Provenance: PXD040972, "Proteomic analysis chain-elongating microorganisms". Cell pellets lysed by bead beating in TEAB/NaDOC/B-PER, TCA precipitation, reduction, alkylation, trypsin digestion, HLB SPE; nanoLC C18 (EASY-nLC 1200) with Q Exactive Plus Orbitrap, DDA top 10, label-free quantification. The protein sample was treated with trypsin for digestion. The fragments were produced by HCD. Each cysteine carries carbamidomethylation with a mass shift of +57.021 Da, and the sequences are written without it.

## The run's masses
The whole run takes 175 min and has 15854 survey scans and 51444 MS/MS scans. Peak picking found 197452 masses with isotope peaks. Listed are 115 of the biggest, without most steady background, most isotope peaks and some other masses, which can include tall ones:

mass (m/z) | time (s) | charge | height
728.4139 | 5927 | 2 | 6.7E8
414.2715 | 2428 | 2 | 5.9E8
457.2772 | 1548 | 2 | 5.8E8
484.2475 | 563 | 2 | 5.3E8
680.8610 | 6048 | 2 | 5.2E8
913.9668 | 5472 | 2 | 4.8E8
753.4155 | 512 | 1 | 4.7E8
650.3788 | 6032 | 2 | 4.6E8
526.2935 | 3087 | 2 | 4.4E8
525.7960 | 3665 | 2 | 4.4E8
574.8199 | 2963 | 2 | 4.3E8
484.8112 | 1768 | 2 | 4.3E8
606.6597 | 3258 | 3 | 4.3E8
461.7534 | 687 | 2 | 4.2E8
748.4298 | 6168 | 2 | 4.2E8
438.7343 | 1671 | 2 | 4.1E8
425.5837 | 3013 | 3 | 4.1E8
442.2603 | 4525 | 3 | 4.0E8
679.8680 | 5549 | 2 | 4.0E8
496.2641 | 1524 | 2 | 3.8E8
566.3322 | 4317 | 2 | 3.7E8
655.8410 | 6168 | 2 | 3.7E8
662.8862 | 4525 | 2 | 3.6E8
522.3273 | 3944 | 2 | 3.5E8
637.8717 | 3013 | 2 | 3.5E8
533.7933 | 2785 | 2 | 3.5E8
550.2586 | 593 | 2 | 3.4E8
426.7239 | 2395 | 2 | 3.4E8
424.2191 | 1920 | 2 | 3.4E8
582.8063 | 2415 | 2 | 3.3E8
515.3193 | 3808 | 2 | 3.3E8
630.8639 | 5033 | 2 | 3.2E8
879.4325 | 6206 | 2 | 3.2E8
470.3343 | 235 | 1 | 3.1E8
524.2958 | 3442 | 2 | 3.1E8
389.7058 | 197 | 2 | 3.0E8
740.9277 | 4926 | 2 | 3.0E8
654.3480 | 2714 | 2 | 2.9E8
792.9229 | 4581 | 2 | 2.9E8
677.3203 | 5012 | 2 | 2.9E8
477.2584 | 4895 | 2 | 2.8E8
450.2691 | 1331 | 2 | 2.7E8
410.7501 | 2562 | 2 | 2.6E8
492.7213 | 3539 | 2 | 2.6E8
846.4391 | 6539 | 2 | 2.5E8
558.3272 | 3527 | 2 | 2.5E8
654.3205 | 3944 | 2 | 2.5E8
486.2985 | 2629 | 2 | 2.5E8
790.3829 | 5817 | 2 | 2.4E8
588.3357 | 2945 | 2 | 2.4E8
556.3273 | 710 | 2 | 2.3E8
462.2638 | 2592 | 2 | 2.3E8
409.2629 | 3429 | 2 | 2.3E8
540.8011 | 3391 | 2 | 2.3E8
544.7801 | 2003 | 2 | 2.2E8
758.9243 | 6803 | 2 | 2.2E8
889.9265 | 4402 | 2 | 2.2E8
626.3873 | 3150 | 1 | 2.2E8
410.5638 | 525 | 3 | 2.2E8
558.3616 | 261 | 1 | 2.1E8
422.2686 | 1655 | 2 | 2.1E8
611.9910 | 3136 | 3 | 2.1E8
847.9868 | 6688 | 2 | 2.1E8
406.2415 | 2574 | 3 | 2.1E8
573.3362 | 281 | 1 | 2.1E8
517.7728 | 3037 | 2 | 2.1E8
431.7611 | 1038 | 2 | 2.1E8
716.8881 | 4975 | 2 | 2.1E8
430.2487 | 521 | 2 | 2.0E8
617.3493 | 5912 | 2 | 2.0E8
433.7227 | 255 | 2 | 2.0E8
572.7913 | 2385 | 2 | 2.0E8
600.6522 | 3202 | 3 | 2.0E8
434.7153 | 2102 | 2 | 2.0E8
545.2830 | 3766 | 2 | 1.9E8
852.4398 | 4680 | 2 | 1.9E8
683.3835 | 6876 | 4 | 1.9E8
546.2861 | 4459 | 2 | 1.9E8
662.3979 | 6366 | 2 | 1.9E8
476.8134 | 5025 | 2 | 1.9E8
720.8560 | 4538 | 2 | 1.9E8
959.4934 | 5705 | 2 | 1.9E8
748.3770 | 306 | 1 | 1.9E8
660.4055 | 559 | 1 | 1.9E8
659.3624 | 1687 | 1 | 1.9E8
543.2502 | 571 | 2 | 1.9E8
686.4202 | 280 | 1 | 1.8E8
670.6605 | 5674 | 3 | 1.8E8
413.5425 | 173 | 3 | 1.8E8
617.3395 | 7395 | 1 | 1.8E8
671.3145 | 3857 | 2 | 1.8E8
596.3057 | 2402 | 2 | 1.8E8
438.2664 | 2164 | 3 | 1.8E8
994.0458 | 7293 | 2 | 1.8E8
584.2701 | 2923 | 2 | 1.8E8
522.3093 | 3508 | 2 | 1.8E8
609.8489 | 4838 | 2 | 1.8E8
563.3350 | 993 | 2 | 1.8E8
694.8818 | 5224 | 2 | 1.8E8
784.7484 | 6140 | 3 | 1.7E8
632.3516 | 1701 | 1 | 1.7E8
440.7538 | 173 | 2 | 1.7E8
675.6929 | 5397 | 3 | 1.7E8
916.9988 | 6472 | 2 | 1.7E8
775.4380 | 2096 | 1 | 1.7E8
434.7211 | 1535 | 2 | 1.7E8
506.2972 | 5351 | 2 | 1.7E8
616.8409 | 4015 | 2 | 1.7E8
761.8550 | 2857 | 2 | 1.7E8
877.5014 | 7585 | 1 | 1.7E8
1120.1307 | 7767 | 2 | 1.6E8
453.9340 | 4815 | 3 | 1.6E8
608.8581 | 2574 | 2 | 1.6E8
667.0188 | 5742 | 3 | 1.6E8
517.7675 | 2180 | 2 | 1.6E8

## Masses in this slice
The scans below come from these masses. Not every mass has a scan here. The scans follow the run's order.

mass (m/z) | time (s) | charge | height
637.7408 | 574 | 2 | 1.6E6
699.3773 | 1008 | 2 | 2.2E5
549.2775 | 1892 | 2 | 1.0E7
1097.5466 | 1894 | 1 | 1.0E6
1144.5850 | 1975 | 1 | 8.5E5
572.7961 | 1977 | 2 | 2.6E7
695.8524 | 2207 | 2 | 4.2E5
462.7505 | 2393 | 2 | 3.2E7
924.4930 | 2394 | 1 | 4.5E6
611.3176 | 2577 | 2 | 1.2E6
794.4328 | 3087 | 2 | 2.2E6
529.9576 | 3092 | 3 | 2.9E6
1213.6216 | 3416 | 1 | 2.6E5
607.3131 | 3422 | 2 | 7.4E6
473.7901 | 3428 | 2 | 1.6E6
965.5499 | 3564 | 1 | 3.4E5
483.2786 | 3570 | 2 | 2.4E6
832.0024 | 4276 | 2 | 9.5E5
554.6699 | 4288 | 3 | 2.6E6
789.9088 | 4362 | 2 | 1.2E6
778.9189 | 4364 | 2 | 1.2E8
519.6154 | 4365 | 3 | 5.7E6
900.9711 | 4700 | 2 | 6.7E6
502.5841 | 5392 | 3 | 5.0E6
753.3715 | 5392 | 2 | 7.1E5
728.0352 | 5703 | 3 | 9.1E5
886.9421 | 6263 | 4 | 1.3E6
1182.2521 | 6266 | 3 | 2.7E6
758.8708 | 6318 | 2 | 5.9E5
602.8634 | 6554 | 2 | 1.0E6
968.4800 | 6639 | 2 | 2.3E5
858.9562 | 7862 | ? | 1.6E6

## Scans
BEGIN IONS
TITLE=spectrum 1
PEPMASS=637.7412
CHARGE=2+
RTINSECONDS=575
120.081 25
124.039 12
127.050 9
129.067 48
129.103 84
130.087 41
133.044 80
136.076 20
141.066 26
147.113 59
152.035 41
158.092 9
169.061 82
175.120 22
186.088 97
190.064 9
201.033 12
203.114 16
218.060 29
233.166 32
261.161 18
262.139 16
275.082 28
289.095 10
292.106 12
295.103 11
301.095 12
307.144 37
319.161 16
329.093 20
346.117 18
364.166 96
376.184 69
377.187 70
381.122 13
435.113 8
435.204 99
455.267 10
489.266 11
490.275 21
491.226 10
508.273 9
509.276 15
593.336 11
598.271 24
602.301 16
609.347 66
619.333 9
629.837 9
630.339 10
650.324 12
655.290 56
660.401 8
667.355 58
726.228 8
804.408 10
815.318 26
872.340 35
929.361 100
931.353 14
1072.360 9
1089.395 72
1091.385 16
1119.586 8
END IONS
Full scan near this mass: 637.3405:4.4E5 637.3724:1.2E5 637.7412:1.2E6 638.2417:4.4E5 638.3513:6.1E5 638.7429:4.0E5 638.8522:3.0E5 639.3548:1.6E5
Possible peptides:
* GQCGGCGYAGCK, 99%
Identified fragments: 129.067: internal AG; 129.103: y1-H2O+; 130.087: y1-NH3+; 133.044: imm(C(cam)); 136.076: imm(Y); 147.113: y1+; 158.092: a2+; 169.061: b2-NH3+; 186.088: b2+; 190.064: internal CG-CO; 218.060: internal CG; 275.082: internal CGG; 289.095: internal QC; 307.144: y2+; 329.093: b3-NH3+; 346.117: b3+; 364.166: y3+; 381.122: internal CGY; 435.113: internal CGGC; 435.204: y4+; 598.271: y5+; 655.290: y6+; 815.318: y7+; 872.340: y8+; 929.361: y9+; 1072.360: y10-NH3+; 1089.395: y10+

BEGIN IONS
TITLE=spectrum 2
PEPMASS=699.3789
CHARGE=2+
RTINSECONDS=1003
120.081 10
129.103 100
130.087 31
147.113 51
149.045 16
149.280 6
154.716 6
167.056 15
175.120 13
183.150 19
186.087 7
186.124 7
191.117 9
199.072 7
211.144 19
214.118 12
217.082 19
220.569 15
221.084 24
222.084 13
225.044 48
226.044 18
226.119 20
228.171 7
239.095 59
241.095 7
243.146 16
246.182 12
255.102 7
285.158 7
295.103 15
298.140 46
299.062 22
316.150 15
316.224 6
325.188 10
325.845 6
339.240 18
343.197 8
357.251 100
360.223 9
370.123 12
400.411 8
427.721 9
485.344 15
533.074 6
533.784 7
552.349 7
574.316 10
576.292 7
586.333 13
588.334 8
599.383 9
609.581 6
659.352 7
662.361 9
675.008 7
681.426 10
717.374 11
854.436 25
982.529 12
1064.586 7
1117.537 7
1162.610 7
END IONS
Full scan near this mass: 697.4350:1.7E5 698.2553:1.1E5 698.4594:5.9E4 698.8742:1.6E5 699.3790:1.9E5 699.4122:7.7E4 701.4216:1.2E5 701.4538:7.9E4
Possible peptides:
* DTVVKHEVENVK isolated at M+1, 99%
Identified fragments: 129.103: y1-H2O+; 130.087: y1-NH3+; 147.113: y1+; 199.072: b2-H2O+; 217.082: b2+; 228.171: y2-H2O+; 246.182: y2+; 298.140: b3-H2O+; 316.150: b3+; 343.197: y3-NH3+; 360.223: y3+; 427.721: y7++; 576.292: b10++; 588.334: y5+; 662.361: b6-H2O+; 717.374: y6+; 854.436: y7+; 982.529: y8+; 1064.586: y9-NH3+

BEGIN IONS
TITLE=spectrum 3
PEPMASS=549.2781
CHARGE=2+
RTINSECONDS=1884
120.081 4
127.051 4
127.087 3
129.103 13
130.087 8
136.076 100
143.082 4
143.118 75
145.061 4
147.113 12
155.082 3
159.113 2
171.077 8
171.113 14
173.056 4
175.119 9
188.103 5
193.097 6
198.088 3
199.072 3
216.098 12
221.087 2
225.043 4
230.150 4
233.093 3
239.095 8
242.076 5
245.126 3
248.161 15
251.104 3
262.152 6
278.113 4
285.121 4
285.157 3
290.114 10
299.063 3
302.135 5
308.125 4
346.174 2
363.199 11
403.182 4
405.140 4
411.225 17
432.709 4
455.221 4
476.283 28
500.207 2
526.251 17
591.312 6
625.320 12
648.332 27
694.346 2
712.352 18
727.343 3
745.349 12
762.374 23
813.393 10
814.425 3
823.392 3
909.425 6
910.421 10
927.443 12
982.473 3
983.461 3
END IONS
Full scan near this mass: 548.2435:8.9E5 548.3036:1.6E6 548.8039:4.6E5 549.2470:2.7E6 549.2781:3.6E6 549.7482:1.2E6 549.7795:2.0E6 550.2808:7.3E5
Possible peptides:
* GLNTSVDYTK, 99%
Identified fragments: 129.103: y1-H2O+; 130.087: y1-NH3+; 136.076: imm(Y); 143.118: a2+; 147.113: y1+; 171.113: b2+; 188.103: internal NT-CO; 198.088: internal NT-H2O; 216.098: internal NT; 230.150: y2-H2O+; 248.161: y2+; 285.157: b3+; 302.135: internal SVD; 403.182: internal TSVD; 411.225: y3+; 455.221: b5-H2O+; 526.251: y4+; 625.320: y5+; 694.346: y6-H2O+; 712.352: y6+; 813.393: y7+; 909.425: y8-H2O+; 910.421: y8-NH3+; 927.443: y8+

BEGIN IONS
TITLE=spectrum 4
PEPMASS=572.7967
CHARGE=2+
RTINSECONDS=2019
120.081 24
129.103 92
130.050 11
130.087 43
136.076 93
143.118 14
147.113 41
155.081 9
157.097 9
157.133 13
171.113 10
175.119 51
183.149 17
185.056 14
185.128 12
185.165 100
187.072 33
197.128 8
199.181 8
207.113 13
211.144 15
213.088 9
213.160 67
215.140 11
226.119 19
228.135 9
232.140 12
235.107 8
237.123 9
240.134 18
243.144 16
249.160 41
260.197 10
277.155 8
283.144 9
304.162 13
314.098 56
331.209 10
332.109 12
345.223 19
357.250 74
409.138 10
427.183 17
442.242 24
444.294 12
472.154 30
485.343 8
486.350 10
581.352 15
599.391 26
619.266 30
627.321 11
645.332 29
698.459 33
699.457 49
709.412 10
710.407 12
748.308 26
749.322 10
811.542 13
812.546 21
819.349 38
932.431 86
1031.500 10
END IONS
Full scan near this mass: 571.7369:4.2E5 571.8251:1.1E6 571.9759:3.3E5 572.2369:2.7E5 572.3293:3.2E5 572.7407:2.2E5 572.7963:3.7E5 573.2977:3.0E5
Possible peptides:
* IVLAEGEEER, 99%
Identified fragments: 175.119: y1+; 185.165: a2+; 213.160: b2+; 304.162: y2+; 619.266: y5+; 748.308: y6+; 819.349: y7+; 932.431: y8+; 1031.500: y9+

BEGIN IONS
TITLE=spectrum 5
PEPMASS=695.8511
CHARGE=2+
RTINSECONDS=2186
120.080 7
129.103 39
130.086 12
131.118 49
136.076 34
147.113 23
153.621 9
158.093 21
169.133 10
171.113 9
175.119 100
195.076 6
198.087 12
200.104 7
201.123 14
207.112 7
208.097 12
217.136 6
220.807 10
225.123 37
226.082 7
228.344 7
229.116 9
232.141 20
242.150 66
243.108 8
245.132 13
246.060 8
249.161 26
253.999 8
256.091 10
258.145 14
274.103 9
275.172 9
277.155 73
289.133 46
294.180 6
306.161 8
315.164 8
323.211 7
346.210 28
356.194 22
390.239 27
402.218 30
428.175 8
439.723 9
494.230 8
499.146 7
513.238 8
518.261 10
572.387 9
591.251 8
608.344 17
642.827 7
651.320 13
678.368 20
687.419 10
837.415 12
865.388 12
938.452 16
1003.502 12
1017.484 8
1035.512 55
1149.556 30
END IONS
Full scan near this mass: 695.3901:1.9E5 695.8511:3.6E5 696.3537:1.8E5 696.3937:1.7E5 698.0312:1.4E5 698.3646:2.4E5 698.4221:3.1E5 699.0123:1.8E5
Possible peptides:
* LQNPTNDYVAQK, 99%
Identified fragments: 129.103: y1-H2O+; 130.086: y1-NH3+; 136.076: imm(Y); 147.113: y1+; 225.123: b2-NH3+; 242.150: b2+; 258.145: y2-NH3+; 275.172: y2+; 346.210: y3+; 356.194: b3+; 518.261: y9++; 608.344: y5+; 837.415: y7+; 938.452: y8+; 1035.512: y9+; 1149.556: y10+

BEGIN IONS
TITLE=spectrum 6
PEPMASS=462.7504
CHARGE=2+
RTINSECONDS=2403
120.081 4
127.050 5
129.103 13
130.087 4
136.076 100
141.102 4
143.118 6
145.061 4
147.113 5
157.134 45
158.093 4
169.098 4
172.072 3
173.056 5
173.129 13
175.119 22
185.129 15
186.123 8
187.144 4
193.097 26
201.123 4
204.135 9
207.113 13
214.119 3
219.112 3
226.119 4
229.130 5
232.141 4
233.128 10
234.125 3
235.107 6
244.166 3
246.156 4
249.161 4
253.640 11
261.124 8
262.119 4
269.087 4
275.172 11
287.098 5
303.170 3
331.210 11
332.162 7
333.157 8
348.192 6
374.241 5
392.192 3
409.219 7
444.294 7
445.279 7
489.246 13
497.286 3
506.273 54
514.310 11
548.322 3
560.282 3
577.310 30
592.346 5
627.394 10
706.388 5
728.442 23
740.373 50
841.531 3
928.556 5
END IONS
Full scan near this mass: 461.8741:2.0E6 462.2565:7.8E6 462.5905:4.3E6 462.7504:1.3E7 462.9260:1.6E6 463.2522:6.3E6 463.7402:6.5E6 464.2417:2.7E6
Possible peptides:
* ALYAPYAR, 99%
Identified fragments: 136.076: imm(Y); 141.102: internal AP-CO; 157.134: a2+; 158.093: y1-NH3+; 169.098: internal AP; 175.119: y1+; 185.129: b2+; 207.113: internal YA-CO; 229.130: y2-NH3+; 233.128: internal PY-CO; 235.107: internal YA; 246.156: y2+; 253.640: y4++; 261.124: internal PY; 332.162: internal YAP; 348.192: b3+; 392.192: y3-NH3+; 409.219: y3+; 489.246: y4-NH3+; 506.273: y4+; 560.282: y5-NH3+; 577.310: y5+; 740.373: y6+
Looks chimeric with: DGNVASITLNRPK, 3+, precursor 462.26. Ions: 147.113: y1+; 173.056: b2+; 244.166: y2+; 287.098: b3+; 514.310: y4+; 627.394: y5+; 728.442: y6+; 841.531: y7+; 928.556: y8+

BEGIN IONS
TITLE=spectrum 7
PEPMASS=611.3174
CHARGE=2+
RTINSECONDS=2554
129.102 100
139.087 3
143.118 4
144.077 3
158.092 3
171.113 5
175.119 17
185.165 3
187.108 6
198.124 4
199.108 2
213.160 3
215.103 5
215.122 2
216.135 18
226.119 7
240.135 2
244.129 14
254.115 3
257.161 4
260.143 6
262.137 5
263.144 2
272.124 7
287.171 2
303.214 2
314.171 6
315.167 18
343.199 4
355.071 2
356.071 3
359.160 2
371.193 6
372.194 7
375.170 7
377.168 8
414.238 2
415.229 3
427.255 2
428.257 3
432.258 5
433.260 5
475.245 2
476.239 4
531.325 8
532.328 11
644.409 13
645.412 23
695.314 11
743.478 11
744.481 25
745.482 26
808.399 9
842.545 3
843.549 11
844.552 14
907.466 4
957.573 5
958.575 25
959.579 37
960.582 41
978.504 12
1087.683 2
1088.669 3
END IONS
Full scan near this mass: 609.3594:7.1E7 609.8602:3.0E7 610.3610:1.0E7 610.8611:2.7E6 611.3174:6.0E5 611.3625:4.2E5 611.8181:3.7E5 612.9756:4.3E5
Possible peptides: no reliable match

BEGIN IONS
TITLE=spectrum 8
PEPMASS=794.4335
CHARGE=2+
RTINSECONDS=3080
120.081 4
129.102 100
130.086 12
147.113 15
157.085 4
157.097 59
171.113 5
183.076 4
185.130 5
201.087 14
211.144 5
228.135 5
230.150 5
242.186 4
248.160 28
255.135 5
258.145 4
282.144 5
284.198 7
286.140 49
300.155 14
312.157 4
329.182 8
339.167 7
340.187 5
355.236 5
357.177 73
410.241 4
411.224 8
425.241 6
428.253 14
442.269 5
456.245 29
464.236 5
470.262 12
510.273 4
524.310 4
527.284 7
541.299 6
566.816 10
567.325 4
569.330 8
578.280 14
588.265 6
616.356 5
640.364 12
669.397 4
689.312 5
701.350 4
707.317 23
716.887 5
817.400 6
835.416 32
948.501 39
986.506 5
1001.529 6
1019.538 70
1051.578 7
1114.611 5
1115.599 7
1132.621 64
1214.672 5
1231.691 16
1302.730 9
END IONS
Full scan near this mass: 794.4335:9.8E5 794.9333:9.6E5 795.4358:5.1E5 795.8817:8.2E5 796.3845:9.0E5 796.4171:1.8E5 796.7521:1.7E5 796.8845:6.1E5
Possible peptides:
* GVEAVLAIKENSETK, 99%
Identified fragments: 129.102: a2+; 130.086: y1-NH3+; 147.113: y1+; 157.097: b2+; 171.113: internal AV; 183.076: internal EA-H2O; 185.130: internal LA; 201.087: internal EA; 230.150: y2-H2O+; 242.186: internal IK; 248.160: y2+; 258.145: a3+; 282.144: internal VEA-H2O; 284.198: internal AVL; 286.140: b3+; 300.155: internal VEA; 329.182: a4+; 339.167: b4-H2O+; 355.236: internal AVLA; 357.177: b4+; 428.253: a5+; 442.269: internal AIKE; 456.245: b5+; 464.236: y4+; 510.273: y9++; 566.816: y10++; 569.330: b6+; 578.280: y5+; 640.364: b7+; 689.312: y6-H2O+; 707.317: y6+; 817.400: y7-H2O+; 835.416: y7+; 948.501: y8+; 1001.529: y9-H2O+; 1019.538: y9+; 1114.611: y10-H2O+; 1115.599: y10-NH3+; 1132.621: y10+; 1214.672: y11-NH3+; 1231.691: y11+; 1302.730: y12+

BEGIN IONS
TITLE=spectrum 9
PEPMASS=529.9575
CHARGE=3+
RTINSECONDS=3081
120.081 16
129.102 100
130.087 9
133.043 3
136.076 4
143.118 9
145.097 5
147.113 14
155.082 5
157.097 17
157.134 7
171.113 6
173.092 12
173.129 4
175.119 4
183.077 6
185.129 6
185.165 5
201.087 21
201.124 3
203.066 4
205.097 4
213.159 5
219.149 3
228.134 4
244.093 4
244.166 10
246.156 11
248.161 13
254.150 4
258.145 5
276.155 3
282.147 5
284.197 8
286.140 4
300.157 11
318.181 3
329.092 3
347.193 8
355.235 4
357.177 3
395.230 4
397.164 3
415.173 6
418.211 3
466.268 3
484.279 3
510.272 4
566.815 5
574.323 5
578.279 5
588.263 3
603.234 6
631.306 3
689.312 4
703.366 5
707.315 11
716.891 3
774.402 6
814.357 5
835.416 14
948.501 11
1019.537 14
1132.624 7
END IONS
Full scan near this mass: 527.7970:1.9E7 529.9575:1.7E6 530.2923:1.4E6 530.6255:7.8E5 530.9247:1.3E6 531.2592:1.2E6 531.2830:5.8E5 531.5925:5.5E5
The same neutral mass as scan 8, in a different charge state and at about the same time. The peaks in common include scan 8's y5+, y6+, y7+, y8+, y9+, y9++, y10+ and y10++.
Possible peptides:
* GVEAVLAIKENSETK, 99%
Identified fragments: 129.102: a2+; 130.087: y1-NH3+; 143.118: internal AV-CO; 147.113: y1+; 157.097: b2+; 157.134: internal LA-CO; 171.113: internal AV; 173.092: internal EA-CO; 183.077: internal EA-H2O; 185.129: internal LA; 185.165: internal VL-CO; 201.087: internal EA; 213.159: internal VL; 244.093: internal EN; 248.161: y2+; 258.145: a3+; 282.147: internal VEA-H2O; 284.197: internal AVL; 286.140: b3+; 300.157: internal VEA; 355.235: internal AVLA; 357.177: b4+; 418.211: y7++; 510.272: y9++; 566.815: y10++; 578.279: y5+; 689.312: y6-H2O+; 707.315: y6+; 835.416: y7+; 948.501: y8+; 1019.537: y9+; 1132.624: y10+

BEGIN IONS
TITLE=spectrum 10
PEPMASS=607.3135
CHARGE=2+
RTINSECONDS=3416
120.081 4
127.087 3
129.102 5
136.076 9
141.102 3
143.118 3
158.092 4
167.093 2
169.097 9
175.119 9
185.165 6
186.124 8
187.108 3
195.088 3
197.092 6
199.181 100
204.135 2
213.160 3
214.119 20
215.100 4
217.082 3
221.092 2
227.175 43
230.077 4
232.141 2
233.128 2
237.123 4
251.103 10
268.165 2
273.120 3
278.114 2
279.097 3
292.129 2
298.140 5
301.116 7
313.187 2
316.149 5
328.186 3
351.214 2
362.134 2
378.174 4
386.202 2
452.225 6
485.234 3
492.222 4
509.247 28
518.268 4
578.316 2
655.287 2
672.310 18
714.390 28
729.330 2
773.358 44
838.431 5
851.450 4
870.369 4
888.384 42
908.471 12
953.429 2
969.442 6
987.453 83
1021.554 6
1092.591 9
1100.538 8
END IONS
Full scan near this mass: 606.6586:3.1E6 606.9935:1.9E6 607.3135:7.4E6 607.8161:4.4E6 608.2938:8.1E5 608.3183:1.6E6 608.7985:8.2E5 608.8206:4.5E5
Possible peptides:
* IIVDTYGGYGR, 99%
Identified fragments: 136.076: imm(Y); 158.092: y1-NH3+; 175.119: y1+; 185.165: internal IV-CO; 199.181: a2+; 213.160: internal IV; 217.082: internal DT; 221.092: internal YG; 227.175: b2+; 232.141: y2+; 278.114: internal YGG; 298.140: internal VDT-H2O; 316.149: internal VDT; 328.186: internal IVD; 378.174: y3-NH3+; 452.225: y4+; 492.222: y5-NH3+; 509.247: y5+; 655.287: y6-NH3+; 672.310: y6+; 773.358: y7+; 870.369: y8-H2O+; 888.384: y8+; 969.442: y9-H2O+; 987.453: y9+; 1100.538: y10+

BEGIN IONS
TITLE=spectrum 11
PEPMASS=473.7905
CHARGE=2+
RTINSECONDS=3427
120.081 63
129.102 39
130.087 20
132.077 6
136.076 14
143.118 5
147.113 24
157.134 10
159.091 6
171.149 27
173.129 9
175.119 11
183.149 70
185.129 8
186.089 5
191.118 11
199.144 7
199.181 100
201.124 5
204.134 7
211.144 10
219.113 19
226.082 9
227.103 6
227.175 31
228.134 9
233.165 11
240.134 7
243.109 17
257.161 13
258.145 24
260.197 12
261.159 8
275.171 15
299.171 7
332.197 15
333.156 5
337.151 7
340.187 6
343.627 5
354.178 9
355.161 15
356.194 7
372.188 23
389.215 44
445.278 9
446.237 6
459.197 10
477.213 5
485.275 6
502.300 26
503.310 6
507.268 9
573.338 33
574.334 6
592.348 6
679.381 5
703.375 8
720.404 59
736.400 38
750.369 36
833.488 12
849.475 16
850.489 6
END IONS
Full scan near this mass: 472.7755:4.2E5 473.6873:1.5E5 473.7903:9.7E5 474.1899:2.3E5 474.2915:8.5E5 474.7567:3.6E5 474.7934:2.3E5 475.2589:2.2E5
Possible peptides:
* ILFAINQK, 99%
Identified fragments: 120.081: imm(F); 129.102: y1-H2O+; 130.087: y1-NH3+; 147.113: y1+; 157.134: internal AI-CO; 185.129: internal AI; 191.118: internal FA-CO; 199.181: a2+; 219.113: internal FA; 227.175: b2+; 228.134: internal IN; 233.165: internal LF-CO; 243.109: internal NQ; 257.161: y2-H2O+; 258.145: y2-NH3+; 261.159: internal LF; 275.171: y2+; 299.171: internal AIN; 332.197: internal LFA; 356.194: internal INQ; 372.188: y3-NH3+; 389.215: y3+; 445.278: b4+; 446.237: internal FAIN; 485.275: y4-NH3+; 502.300: y4+; 573.338: y5+; 703.375: y6-NH3+; 720.404: y6+; 833.488: y7+

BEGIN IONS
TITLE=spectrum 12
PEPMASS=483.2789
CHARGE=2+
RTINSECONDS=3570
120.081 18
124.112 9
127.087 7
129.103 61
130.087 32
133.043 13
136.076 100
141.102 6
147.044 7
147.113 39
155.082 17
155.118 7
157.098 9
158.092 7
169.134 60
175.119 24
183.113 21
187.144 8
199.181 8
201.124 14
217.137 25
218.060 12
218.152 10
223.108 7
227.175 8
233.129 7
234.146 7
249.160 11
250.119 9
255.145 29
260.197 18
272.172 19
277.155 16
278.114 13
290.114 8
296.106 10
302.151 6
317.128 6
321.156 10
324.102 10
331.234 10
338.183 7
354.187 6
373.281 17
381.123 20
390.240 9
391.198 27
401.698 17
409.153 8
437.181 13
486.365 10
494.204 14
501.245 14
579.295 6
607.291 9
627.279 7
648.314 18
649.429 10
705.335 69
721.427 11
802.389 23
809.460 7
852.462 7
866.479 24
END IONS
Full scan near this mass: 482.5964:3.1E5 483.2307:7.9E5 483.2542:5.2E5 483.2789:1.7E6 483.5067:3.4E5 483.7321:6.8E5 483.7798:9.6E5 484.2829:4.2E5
Possible peptides:
* VGCYILLK, 99%
Identified fragments: 129.103: a2+; 130.087: y1-NH3+; 133.043: imm(C(cam)); 136.076: imm(Y); 147.113: y1+; 157.098: b2+; 260.197: y2+; 317.128: b3+; 373.281: y3+; 381.123: internal GCY; 390.240: internal YIL; 486.365: y4+; 494.204: internal GCYI; 649.429: y5+; 809.460: y6+; 866.479: y7+

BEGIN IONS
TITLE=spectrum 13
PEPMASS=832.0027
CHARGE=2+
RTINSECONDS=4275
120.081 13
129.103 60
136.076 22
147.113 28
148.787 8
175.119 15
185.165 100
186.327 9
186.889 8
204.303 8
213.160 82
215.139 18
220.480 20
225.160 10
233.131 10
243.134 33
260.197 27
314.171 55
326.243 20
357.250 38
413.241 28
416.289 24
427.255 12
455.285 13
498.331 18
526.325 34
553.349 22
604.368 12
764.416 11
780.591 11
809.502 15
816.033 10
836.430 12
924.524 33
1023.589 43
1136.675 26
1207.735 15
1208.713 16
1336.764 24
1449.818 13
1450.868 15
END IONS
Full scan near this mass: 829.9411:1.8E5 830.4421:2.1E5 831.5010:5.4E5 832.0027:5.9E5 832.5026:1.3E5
Possible peptides:
* LVLEALVDKQHGVIK isolated at M+1, 99%
Identified fragments: 129.103: y1-H2O+; 147.113: y1+; 185.165: a2+; 213.160: b2+; 215.139: internal LE-CO; 243.134: internal LE; 260.197: y2+; 314.171: internal LEA; 326.243: b3+; 413.241: internal VLEA; 416.289: y4+; 427.255: internal LEAL; 455.285: b4+; 498.331: a5+; 526.325: b5+; 553.349: y5+; 604.368: y11++; 809.502: y7+; 924.524: y8+; 1023.589: y9+; 1136.675: y10+; 1207.735: y11+; 1336.764: y12+; 1449.818: y13+

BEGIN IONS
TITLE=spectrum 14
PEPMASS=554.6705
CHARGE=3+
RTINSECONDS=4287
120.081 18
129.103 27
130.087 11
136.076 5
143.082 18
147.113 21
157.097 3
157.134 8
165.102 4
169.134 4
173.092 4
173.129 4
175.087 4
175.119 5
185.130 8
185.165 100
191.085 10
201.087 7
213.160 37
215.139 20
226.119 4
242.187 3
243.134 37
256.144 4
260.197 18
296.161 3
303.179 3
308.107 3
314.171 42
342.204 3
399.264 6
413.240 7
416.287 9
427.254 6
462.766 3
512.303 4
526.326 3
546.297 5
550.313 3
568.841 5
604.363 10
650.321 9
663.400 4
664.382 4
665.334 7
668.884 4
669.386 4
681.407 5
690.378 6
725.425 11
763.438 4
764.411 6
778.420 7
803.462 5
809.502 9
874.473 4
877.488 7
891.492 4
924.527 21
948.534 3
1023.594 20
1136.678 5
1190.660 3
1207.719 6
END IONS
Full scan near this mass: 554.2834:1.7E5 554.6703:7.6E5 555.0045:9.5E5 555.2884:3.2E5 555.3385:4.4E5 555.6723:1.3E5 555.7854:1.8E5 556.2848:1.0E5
Possible peptides:
* LVLEALVDKQHGVIK, 99%
Identified fragments: 129.103: y1-H2O+; 130.087: y1-NH3+; 147.113: y1+; 157.097: internal GV; 157.134: internal AL-CO; 173.092: internal EA-CO; 185.130: internal AL; 185.165: a2+; 201.087: internal EA; 213.160: b2+; 215.139: internal LE-CO; 242.187: y2-H2O+; 243.134: internal LE; 260.197: y2+; 296.161: internal LEA-H2O; 314.171: internal LEA; 342.204: internal VLE; 399.264: y4-NH3+; 413.240: internal VLEA; 416.287: y4+; 427.254: internal LEAL; 462.766: y8++; 512.303: y9++; 526.326: b5+; 568.841: y10++; 604.363: y11++; 664.382: y6-NH3+; 668.884: y12++; 669.386: y12++ M+1; 681.407: y6+; 725.425: y13++; 809.502: y7+; 924.527: y8+; 1023.594: y9+; 1136.678: y10+; 1207.719: y11+

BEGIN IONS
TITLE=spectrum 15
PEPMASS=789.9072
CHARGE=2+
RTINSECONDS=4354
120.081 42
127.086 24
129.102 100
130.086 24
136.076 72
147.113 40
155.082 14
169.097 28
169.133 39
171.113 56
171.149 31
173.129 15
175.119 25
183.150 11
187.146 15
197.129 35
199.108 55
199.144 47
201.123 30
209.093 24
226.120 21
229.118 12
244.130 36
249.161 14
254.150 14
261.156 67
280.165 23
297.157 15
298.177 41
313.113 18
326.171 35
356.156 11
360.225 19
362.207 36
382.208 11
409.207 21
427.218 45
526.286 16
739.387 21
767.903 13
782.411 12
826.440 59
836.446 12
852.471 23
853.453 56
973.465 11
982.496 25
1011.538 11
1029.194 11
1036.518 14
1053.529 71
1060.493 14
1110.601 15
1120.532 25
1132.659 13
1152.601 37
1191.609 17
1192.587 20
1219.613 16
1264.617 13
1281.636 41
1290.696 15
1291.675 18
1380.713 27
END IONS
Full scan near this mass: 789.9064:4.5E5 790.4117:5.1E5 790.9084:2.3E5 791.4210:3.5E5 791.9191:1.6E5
Possible peptides: no reliable match

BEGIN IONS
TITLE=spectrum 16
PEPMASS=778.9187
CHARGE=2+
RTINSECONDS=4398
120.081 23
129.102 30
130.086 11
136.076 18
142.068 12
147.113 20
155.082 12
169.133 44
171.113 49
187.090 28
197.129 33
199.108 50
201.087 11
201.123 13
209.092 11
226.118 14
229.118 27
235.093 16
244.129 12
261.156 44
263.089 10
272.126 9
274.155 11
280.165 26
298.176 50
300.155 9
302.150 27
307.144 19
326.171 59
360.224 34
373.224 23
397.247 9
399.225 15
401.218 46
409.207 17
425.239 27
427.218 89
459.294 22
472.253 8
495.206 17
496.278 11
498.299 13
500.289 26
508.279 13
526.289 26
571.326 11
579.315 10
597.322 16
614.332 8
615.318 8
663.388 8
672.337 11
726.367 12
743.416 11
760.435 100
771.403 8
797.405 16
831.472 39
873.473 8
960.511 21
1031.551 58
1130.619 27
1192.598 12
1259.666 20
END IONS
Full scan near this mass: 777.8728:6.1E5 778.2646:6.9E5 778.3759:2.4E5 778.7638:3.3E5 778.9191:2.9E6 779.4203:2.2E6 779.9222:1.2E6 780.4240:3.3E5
Possible peptides:
* TPVEVAEAPGFVVNK, 99%
Identified fragments: 120.081: imm(F); 129.102: y1-H2O+; 130.086: y1-NH3+; 147.113: y1+; 155.082: internal PG; 169.133: internal PV-CO; 171.113: a2+; 197.129: internal PV; 199.108: b2+; 201.087: internal AE; 201.123: internal VE-CO; 226.118: internal APG; 229.118: internal VE; 244.129: y2-NH3+; 261.156: y2+; 272.126: internal AEA; 280.165: b3-H2O+; 298.176: b3+; 300.155: internal EVA; 302.150: internal PGF; 326.171: internal PVE; 360.224: y3+; 399.225: a4+; 401.218: internal PGFV; 409.207: b4-H2O+; 425.239: internal PVEV; 427.218: b4+; 459.294: y4+; 496.278: internal PVEVA; 500.289: internal PGFVV; 508.279: b5-H2O+; 526.289: b5+; 579.315: b6-H2O+; 597.322: b6+; 614.332: internal PGFVVN; 663.388: y6+; 726.367: b7+; 743.416: y7-NH3+; 760.435: y7+; 797.405: b8+; 831.472: y8+; 960.511: y9+; 1031.551: y10+; 1130.619: y11+; 1259.666: y12+

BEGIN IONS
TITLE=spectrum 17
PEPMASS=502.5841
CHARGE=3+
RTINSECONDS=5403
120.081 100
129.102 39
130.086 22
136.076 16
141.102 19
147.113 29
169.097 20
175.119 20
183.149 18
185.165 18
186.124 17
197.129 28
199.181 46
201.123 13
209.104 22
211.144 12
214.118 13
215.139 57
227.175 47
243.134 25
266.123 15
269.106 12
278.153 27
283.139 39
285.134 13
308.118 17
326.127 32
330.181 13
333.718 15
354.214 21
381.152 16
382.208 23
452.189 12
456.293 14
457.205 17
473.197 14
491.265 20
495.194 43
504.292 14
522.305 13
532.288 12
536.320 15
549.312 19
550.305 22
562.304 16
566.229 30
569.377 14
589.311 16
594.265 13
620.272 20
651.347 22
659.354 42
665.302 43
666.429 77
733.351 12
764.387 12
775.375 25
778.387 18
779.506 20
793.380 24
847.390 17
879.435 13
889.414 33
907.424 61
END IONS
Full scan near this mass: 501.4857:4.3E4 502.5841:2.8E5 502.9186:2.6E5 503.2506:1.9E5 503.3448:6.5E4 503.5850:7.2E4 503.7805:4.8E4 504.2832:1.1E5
Possible peptides:
* IGMHFFNPANVMK, 99%
Identified fragments: 120.081: imm(F); 129.102: y1-H2O+; 130.086: y1-NH3+; 147.113: y1+; 278.153: y2+; 330.181: y6++; 491.265: y4+; 562.304: y5+; 659.354: y6+; 733.351: b6+; 847.390: b7+

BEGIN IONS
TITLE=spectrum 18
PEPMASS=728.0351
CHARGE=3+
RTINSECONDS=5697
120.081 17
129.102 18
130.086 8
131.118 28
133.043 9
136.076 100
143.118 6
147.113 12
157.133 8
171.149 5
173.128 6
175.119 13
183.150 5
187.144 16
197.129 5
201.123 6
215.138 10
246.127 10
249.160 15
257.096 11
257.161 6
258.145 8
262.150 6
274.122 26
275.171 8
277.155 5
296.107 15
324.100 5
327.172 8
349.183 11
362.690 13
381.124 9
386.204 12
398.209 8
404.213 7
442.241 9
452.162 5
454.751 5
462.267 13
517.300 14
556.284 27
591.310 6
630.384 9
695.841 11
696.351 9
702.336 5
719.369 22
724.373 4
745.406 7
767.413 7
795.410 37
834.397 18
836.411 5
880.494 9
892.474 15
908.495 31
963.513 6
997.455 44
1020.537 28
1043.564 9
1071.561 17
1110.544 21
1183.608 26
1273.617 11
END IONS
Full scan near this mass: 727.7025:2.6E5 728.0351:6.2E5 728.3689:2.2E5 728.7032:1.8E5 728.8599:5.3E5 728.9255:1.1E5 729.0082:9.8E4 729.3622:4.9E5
Possible peptides:
* RIGDNPAALYLYDQELSSR isolated at M+1, 99%
Identified fragments: 136.076: imm(Y); 173.128: internal LS-CO; 175.119: y1+; 201.123: internal LS; 249.160: internal LY-CO; 262.150: y2+; 277.155: internal LY; 327.172: b6++; 349.183: y3+; 362.690: b7++; 398.209: b8++; 442.241: b4+; 454.751: b9++; 462.267: y4+; 556.284: b5+; 591.310: y5+; 702.336: y6-NH3+; 719.369: y6+; 724.373: b7+; 767.413: a8+; 795.410: b8+; 834.397: y7+; 880.494: a9+; 908.495: b9+; 997.455: y8+; 1043.564: a10+; 1071.561: b10+; 1110.544: y9+; 1273.617: y10+

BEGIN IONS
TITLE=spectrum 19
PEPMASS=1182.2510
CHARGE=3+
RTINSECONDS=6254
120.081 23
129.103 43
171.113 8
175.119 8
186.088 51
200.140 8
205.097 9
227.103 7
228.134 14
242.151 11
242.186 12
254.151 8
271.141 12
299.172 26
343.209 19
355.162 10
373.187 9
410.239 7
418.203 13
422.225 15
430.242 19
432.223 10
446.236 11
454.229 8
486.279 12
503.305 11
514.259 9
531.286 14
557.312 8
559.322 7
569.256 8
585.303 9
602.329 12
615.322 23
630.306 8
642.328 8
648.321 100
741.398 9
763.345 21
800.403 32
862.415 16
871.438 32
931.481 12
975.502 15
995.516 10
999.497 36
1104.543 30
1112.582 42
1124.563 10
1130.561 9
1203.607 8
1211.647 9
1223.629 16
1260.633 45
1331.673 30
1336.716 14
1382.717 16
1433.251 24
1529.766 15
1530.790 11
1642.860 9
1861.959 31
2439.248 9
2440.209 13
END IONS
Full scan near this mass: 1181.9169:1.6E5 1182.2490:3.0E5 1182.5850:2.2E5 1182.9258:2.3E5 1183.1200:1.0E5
Possible peptides:
* LGAFGLTEPNAGTDAAGQQTTAVLEGDHYVLNGQK isolated at M+1, 55%
Identified fragments: 120.081: imm(F); 129.103: y1-H2O+; 171.113: b2+; 242.151: b3+; 446.236: b5+; 559.322: b6+; 630.306: y11++; 1130.561: y10+

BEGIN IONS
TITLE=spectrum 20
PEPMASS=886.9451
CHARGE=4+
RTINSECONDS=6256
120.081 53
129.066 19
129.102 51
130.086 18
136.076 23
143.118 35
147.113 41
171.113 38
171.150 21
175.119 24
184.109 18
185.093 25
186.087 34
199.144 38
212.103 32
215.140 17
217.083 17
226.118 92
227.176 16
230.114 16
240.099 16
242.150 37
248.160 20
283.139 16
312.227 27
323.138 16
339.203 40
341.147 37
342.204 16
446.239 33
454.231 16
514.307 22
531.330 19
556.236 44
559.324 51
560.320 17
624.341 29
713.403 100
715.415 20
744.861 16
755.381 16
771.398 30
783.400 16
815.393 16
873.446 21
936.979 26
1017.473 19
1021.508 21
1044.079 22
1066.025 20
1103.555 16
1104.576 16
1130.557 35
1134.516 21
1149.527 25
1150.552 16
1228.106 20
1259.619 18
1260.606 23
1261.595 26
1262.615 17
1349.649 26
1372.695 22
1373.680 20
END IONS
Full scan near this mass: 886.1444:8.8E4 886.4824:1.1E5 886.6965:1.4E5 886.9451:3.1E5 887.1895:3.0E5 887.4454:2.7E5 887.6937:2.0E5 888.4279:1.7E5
Possible peptides:
* LGAFGLTEPNAGTDAAGQQTTAVLEGDHYVLNGQK isolated at M+1, 85%
Identified fragments: 120.081: imm(F); 129.102: y1-H2O+; 130.086: y1-NH3+; 136.076: imm(Y); 143.118: a2+; 147.113: y1+; 171.113: b2+; 212.103: internal AGT-H2O; 230.114: internal AGT; 242.150: b3+; 283.139: internal PNA; 323.138: internal EPN-H2O; 341.147: internal EPN; 342.204: internal VLE; 446.239: b5+; 531.330: a6+; 556.236: internal PNAGTD; 559.324: b6+; 771.398: b8-H2O+; 936.979: y17++; 1130.557: y10+; 1228.106: y24-H2O++; 1372.695: y12+

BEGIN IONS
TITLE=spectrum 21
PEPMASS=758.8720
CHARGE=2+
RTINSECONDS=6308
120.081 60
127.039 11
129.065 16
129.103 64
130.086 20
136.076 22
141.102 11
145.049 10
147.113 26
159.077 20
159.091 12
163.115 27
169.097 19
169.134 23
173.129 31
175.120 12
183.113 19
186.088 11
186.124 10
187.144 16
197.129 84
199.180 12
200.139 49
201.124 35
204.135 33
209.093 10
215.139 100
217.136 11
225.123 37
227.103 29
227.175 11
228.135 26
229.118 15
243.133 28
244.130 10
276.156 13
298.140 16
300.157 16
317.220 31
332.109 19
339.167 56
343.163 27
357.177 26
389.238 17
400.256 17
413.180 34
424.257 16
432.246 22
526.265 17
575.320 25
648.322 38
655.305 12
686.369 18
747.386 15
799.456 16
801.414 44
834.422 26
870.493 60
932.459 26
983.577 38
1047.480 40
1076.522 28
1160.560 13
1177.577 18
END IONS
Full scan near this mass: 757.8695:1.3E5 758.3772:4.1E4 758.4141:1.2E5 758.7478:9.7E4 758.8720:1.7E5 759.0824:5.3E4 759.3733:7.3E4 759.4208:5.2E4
Possible peptides:
* EINIDMPEWIEK, 99%
Identified fragments: 129.103: y1-H2O+; 130.086: y1-NH3+; 147.113: y1+; 159.091: imm(W); 215.139: a2+; 225.123: b2-H2O+; 243.133: b2+; 276.156: y2+; 339.167: b3-H2O+; 343.163: internal NID; 357.177: b3+; 389.238: y3+; 413.180: internal PEW; 526.265: internal PEWI; 575.320: y4+; 655.305: internal PEWIE; 801.414: y6+; 932.459: y7+; 1047.480: y8+; 1160.560: y9+

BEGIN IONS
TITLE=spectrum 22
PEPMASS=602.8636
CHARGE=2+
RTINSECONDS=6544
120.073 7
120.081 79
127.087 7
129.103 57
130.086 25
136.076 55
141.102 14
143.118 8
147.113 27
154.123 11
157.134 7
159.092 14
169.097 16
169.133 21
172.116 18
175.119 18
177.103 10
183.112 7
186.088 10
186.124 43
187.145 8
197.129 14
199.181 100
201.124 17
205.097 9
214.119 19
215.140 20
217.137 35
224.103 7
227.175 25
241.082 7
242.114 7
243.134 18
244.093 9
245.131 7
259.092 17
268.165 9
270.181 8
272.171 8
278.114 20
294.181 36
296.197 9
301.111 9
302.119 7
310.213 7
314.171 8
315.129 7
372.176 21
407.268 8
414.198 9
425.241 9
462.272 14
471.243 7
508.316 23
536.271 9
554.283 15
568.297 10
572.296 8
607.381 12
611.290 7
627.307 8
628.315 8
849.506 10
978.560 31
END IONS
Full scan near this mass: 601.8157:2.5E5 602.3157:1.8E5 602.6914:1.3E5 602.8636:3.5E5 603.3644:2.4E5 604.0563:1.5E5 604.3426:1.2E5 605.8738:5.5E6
Possible peptides:
* LIEEIVTIFK, 99%
Identified fragments: 120.081: imm(F); 129.103: y1-H2O+; 130.086: y1-NH3+; 147.113: y1+; 199.181: a2+; 227.175: b2+; 294.181: y2+; 372.176: internal IEE; 407.268: y3+; 471.243: internal EEIV; 508.316: y4+; 607.381: y5+; 849.506: y7+; 978.560: y8+

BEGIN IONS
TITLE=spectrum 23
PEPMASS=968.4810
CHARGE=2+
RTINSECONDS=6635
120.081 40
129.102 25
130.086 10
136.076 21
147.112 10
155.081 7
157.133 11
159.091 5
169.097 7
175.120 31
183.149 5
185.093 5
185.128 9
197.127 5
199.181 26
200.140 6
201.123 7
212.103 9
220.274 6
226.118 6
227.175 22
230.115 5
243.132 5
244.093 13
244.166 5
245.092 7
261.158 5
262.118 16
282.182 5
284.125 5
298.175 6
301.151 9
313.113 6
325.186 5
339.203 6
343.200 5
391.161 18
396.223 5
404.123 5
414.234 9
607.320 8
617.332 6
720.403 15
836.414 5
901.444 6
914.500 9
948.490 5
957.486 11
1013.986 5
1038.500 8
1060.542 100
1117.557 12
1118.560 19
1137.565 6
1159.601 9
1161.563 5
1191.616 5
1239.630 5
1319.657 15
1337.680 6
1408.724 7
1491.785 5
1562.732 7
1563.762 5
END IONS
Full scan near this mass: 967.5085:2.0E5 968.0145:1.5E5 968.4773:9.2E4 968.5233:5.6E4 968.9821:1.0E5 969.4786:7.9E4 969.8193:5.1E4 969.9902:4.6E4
Possible peptides:
* IIFNECVPQDLGFIDR, 99%
Identified fragments: 120.081: imm(F); 175.120: y1+; 197.127: internal VP; 199.181: a2+; 226.118: internal PQ; 227.175: b2+; 244.093: internal NE; 261.158: internal IF; 262.118: internal FN; 325.186: internal VPQ; 391.161: internal FNE; 404.123: internal NEC; 607.320: y5+; 617.332: b5+; 720.403: y6+; 1060.542: y9+; 1159.601: y10+; 1319.657: y11+; 1562.732: y13+

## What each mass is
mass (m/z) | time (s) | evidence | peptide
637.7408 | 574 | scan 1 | GQCGGCGYAGCK
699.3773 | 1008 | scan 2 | DTVVKHEVENVK isolated at M+1
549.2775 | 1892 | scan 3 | GLNTSVDYTK
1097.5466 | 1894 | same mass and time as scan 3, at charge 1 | GLNTSVDYTK
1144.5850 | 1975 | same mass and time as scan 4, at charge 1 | IVLAEGEEER
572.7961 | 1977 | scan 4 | IVLAEGEEER
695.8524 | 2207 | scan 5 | LQNPTNDYVAQK
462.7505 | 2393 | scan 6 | ALYAPYAR
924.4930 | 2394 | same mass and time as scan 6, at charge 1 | ALYAPYAR
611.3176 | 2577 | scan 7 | no label
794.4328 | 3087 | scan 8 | GVEAVLAIKENSETK
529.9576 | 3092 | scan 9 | GVEAVLAIKENSETK
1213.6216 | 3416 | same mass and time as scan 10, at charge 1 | IIVDTYGGYGR
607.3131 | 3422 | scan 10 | IIVDTYGGYGR
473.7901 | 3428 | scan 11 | ILFAINQK
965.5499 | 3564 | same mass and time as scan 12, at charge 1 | VGCYILLK
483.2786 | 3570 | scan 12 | VGCYILLK
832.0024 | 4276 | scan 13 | LVLEALVDKQHGVIK isolated at M+1
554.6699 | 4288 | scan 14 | LVLEALVDKQHGVIK
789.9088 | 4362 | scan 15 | no label
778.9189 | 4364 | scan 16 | TPVEVAEAPGFVVNK
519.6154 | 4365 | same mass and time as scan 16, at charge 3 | TPVEVAEAPGFVVNK
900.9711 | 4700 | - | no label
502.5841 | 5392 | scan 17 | IGMHFFNPANVMK
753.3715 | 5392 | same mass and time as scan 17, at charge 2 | IGMHFFNPANVMK
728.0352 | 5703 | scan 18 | RIGDNPAALYLYDQELSSR isolated at M+1
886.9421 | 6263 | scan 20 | LGAFGLTEPNAGTDAAGQQTTAVLEGDHYVLNGQK isolated at M+1
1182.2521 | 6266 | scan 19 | LGAFGLTEPNAGTDAAGQQTTAVLEGDHYVLNGQK isolated at M+1 (uncertain)
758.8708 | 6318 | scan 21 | EINIDMPEWIEK
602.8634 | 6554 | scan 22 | LIEEIVTIFK
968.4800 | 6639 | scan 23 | IIFNECVPQDLGFIDR
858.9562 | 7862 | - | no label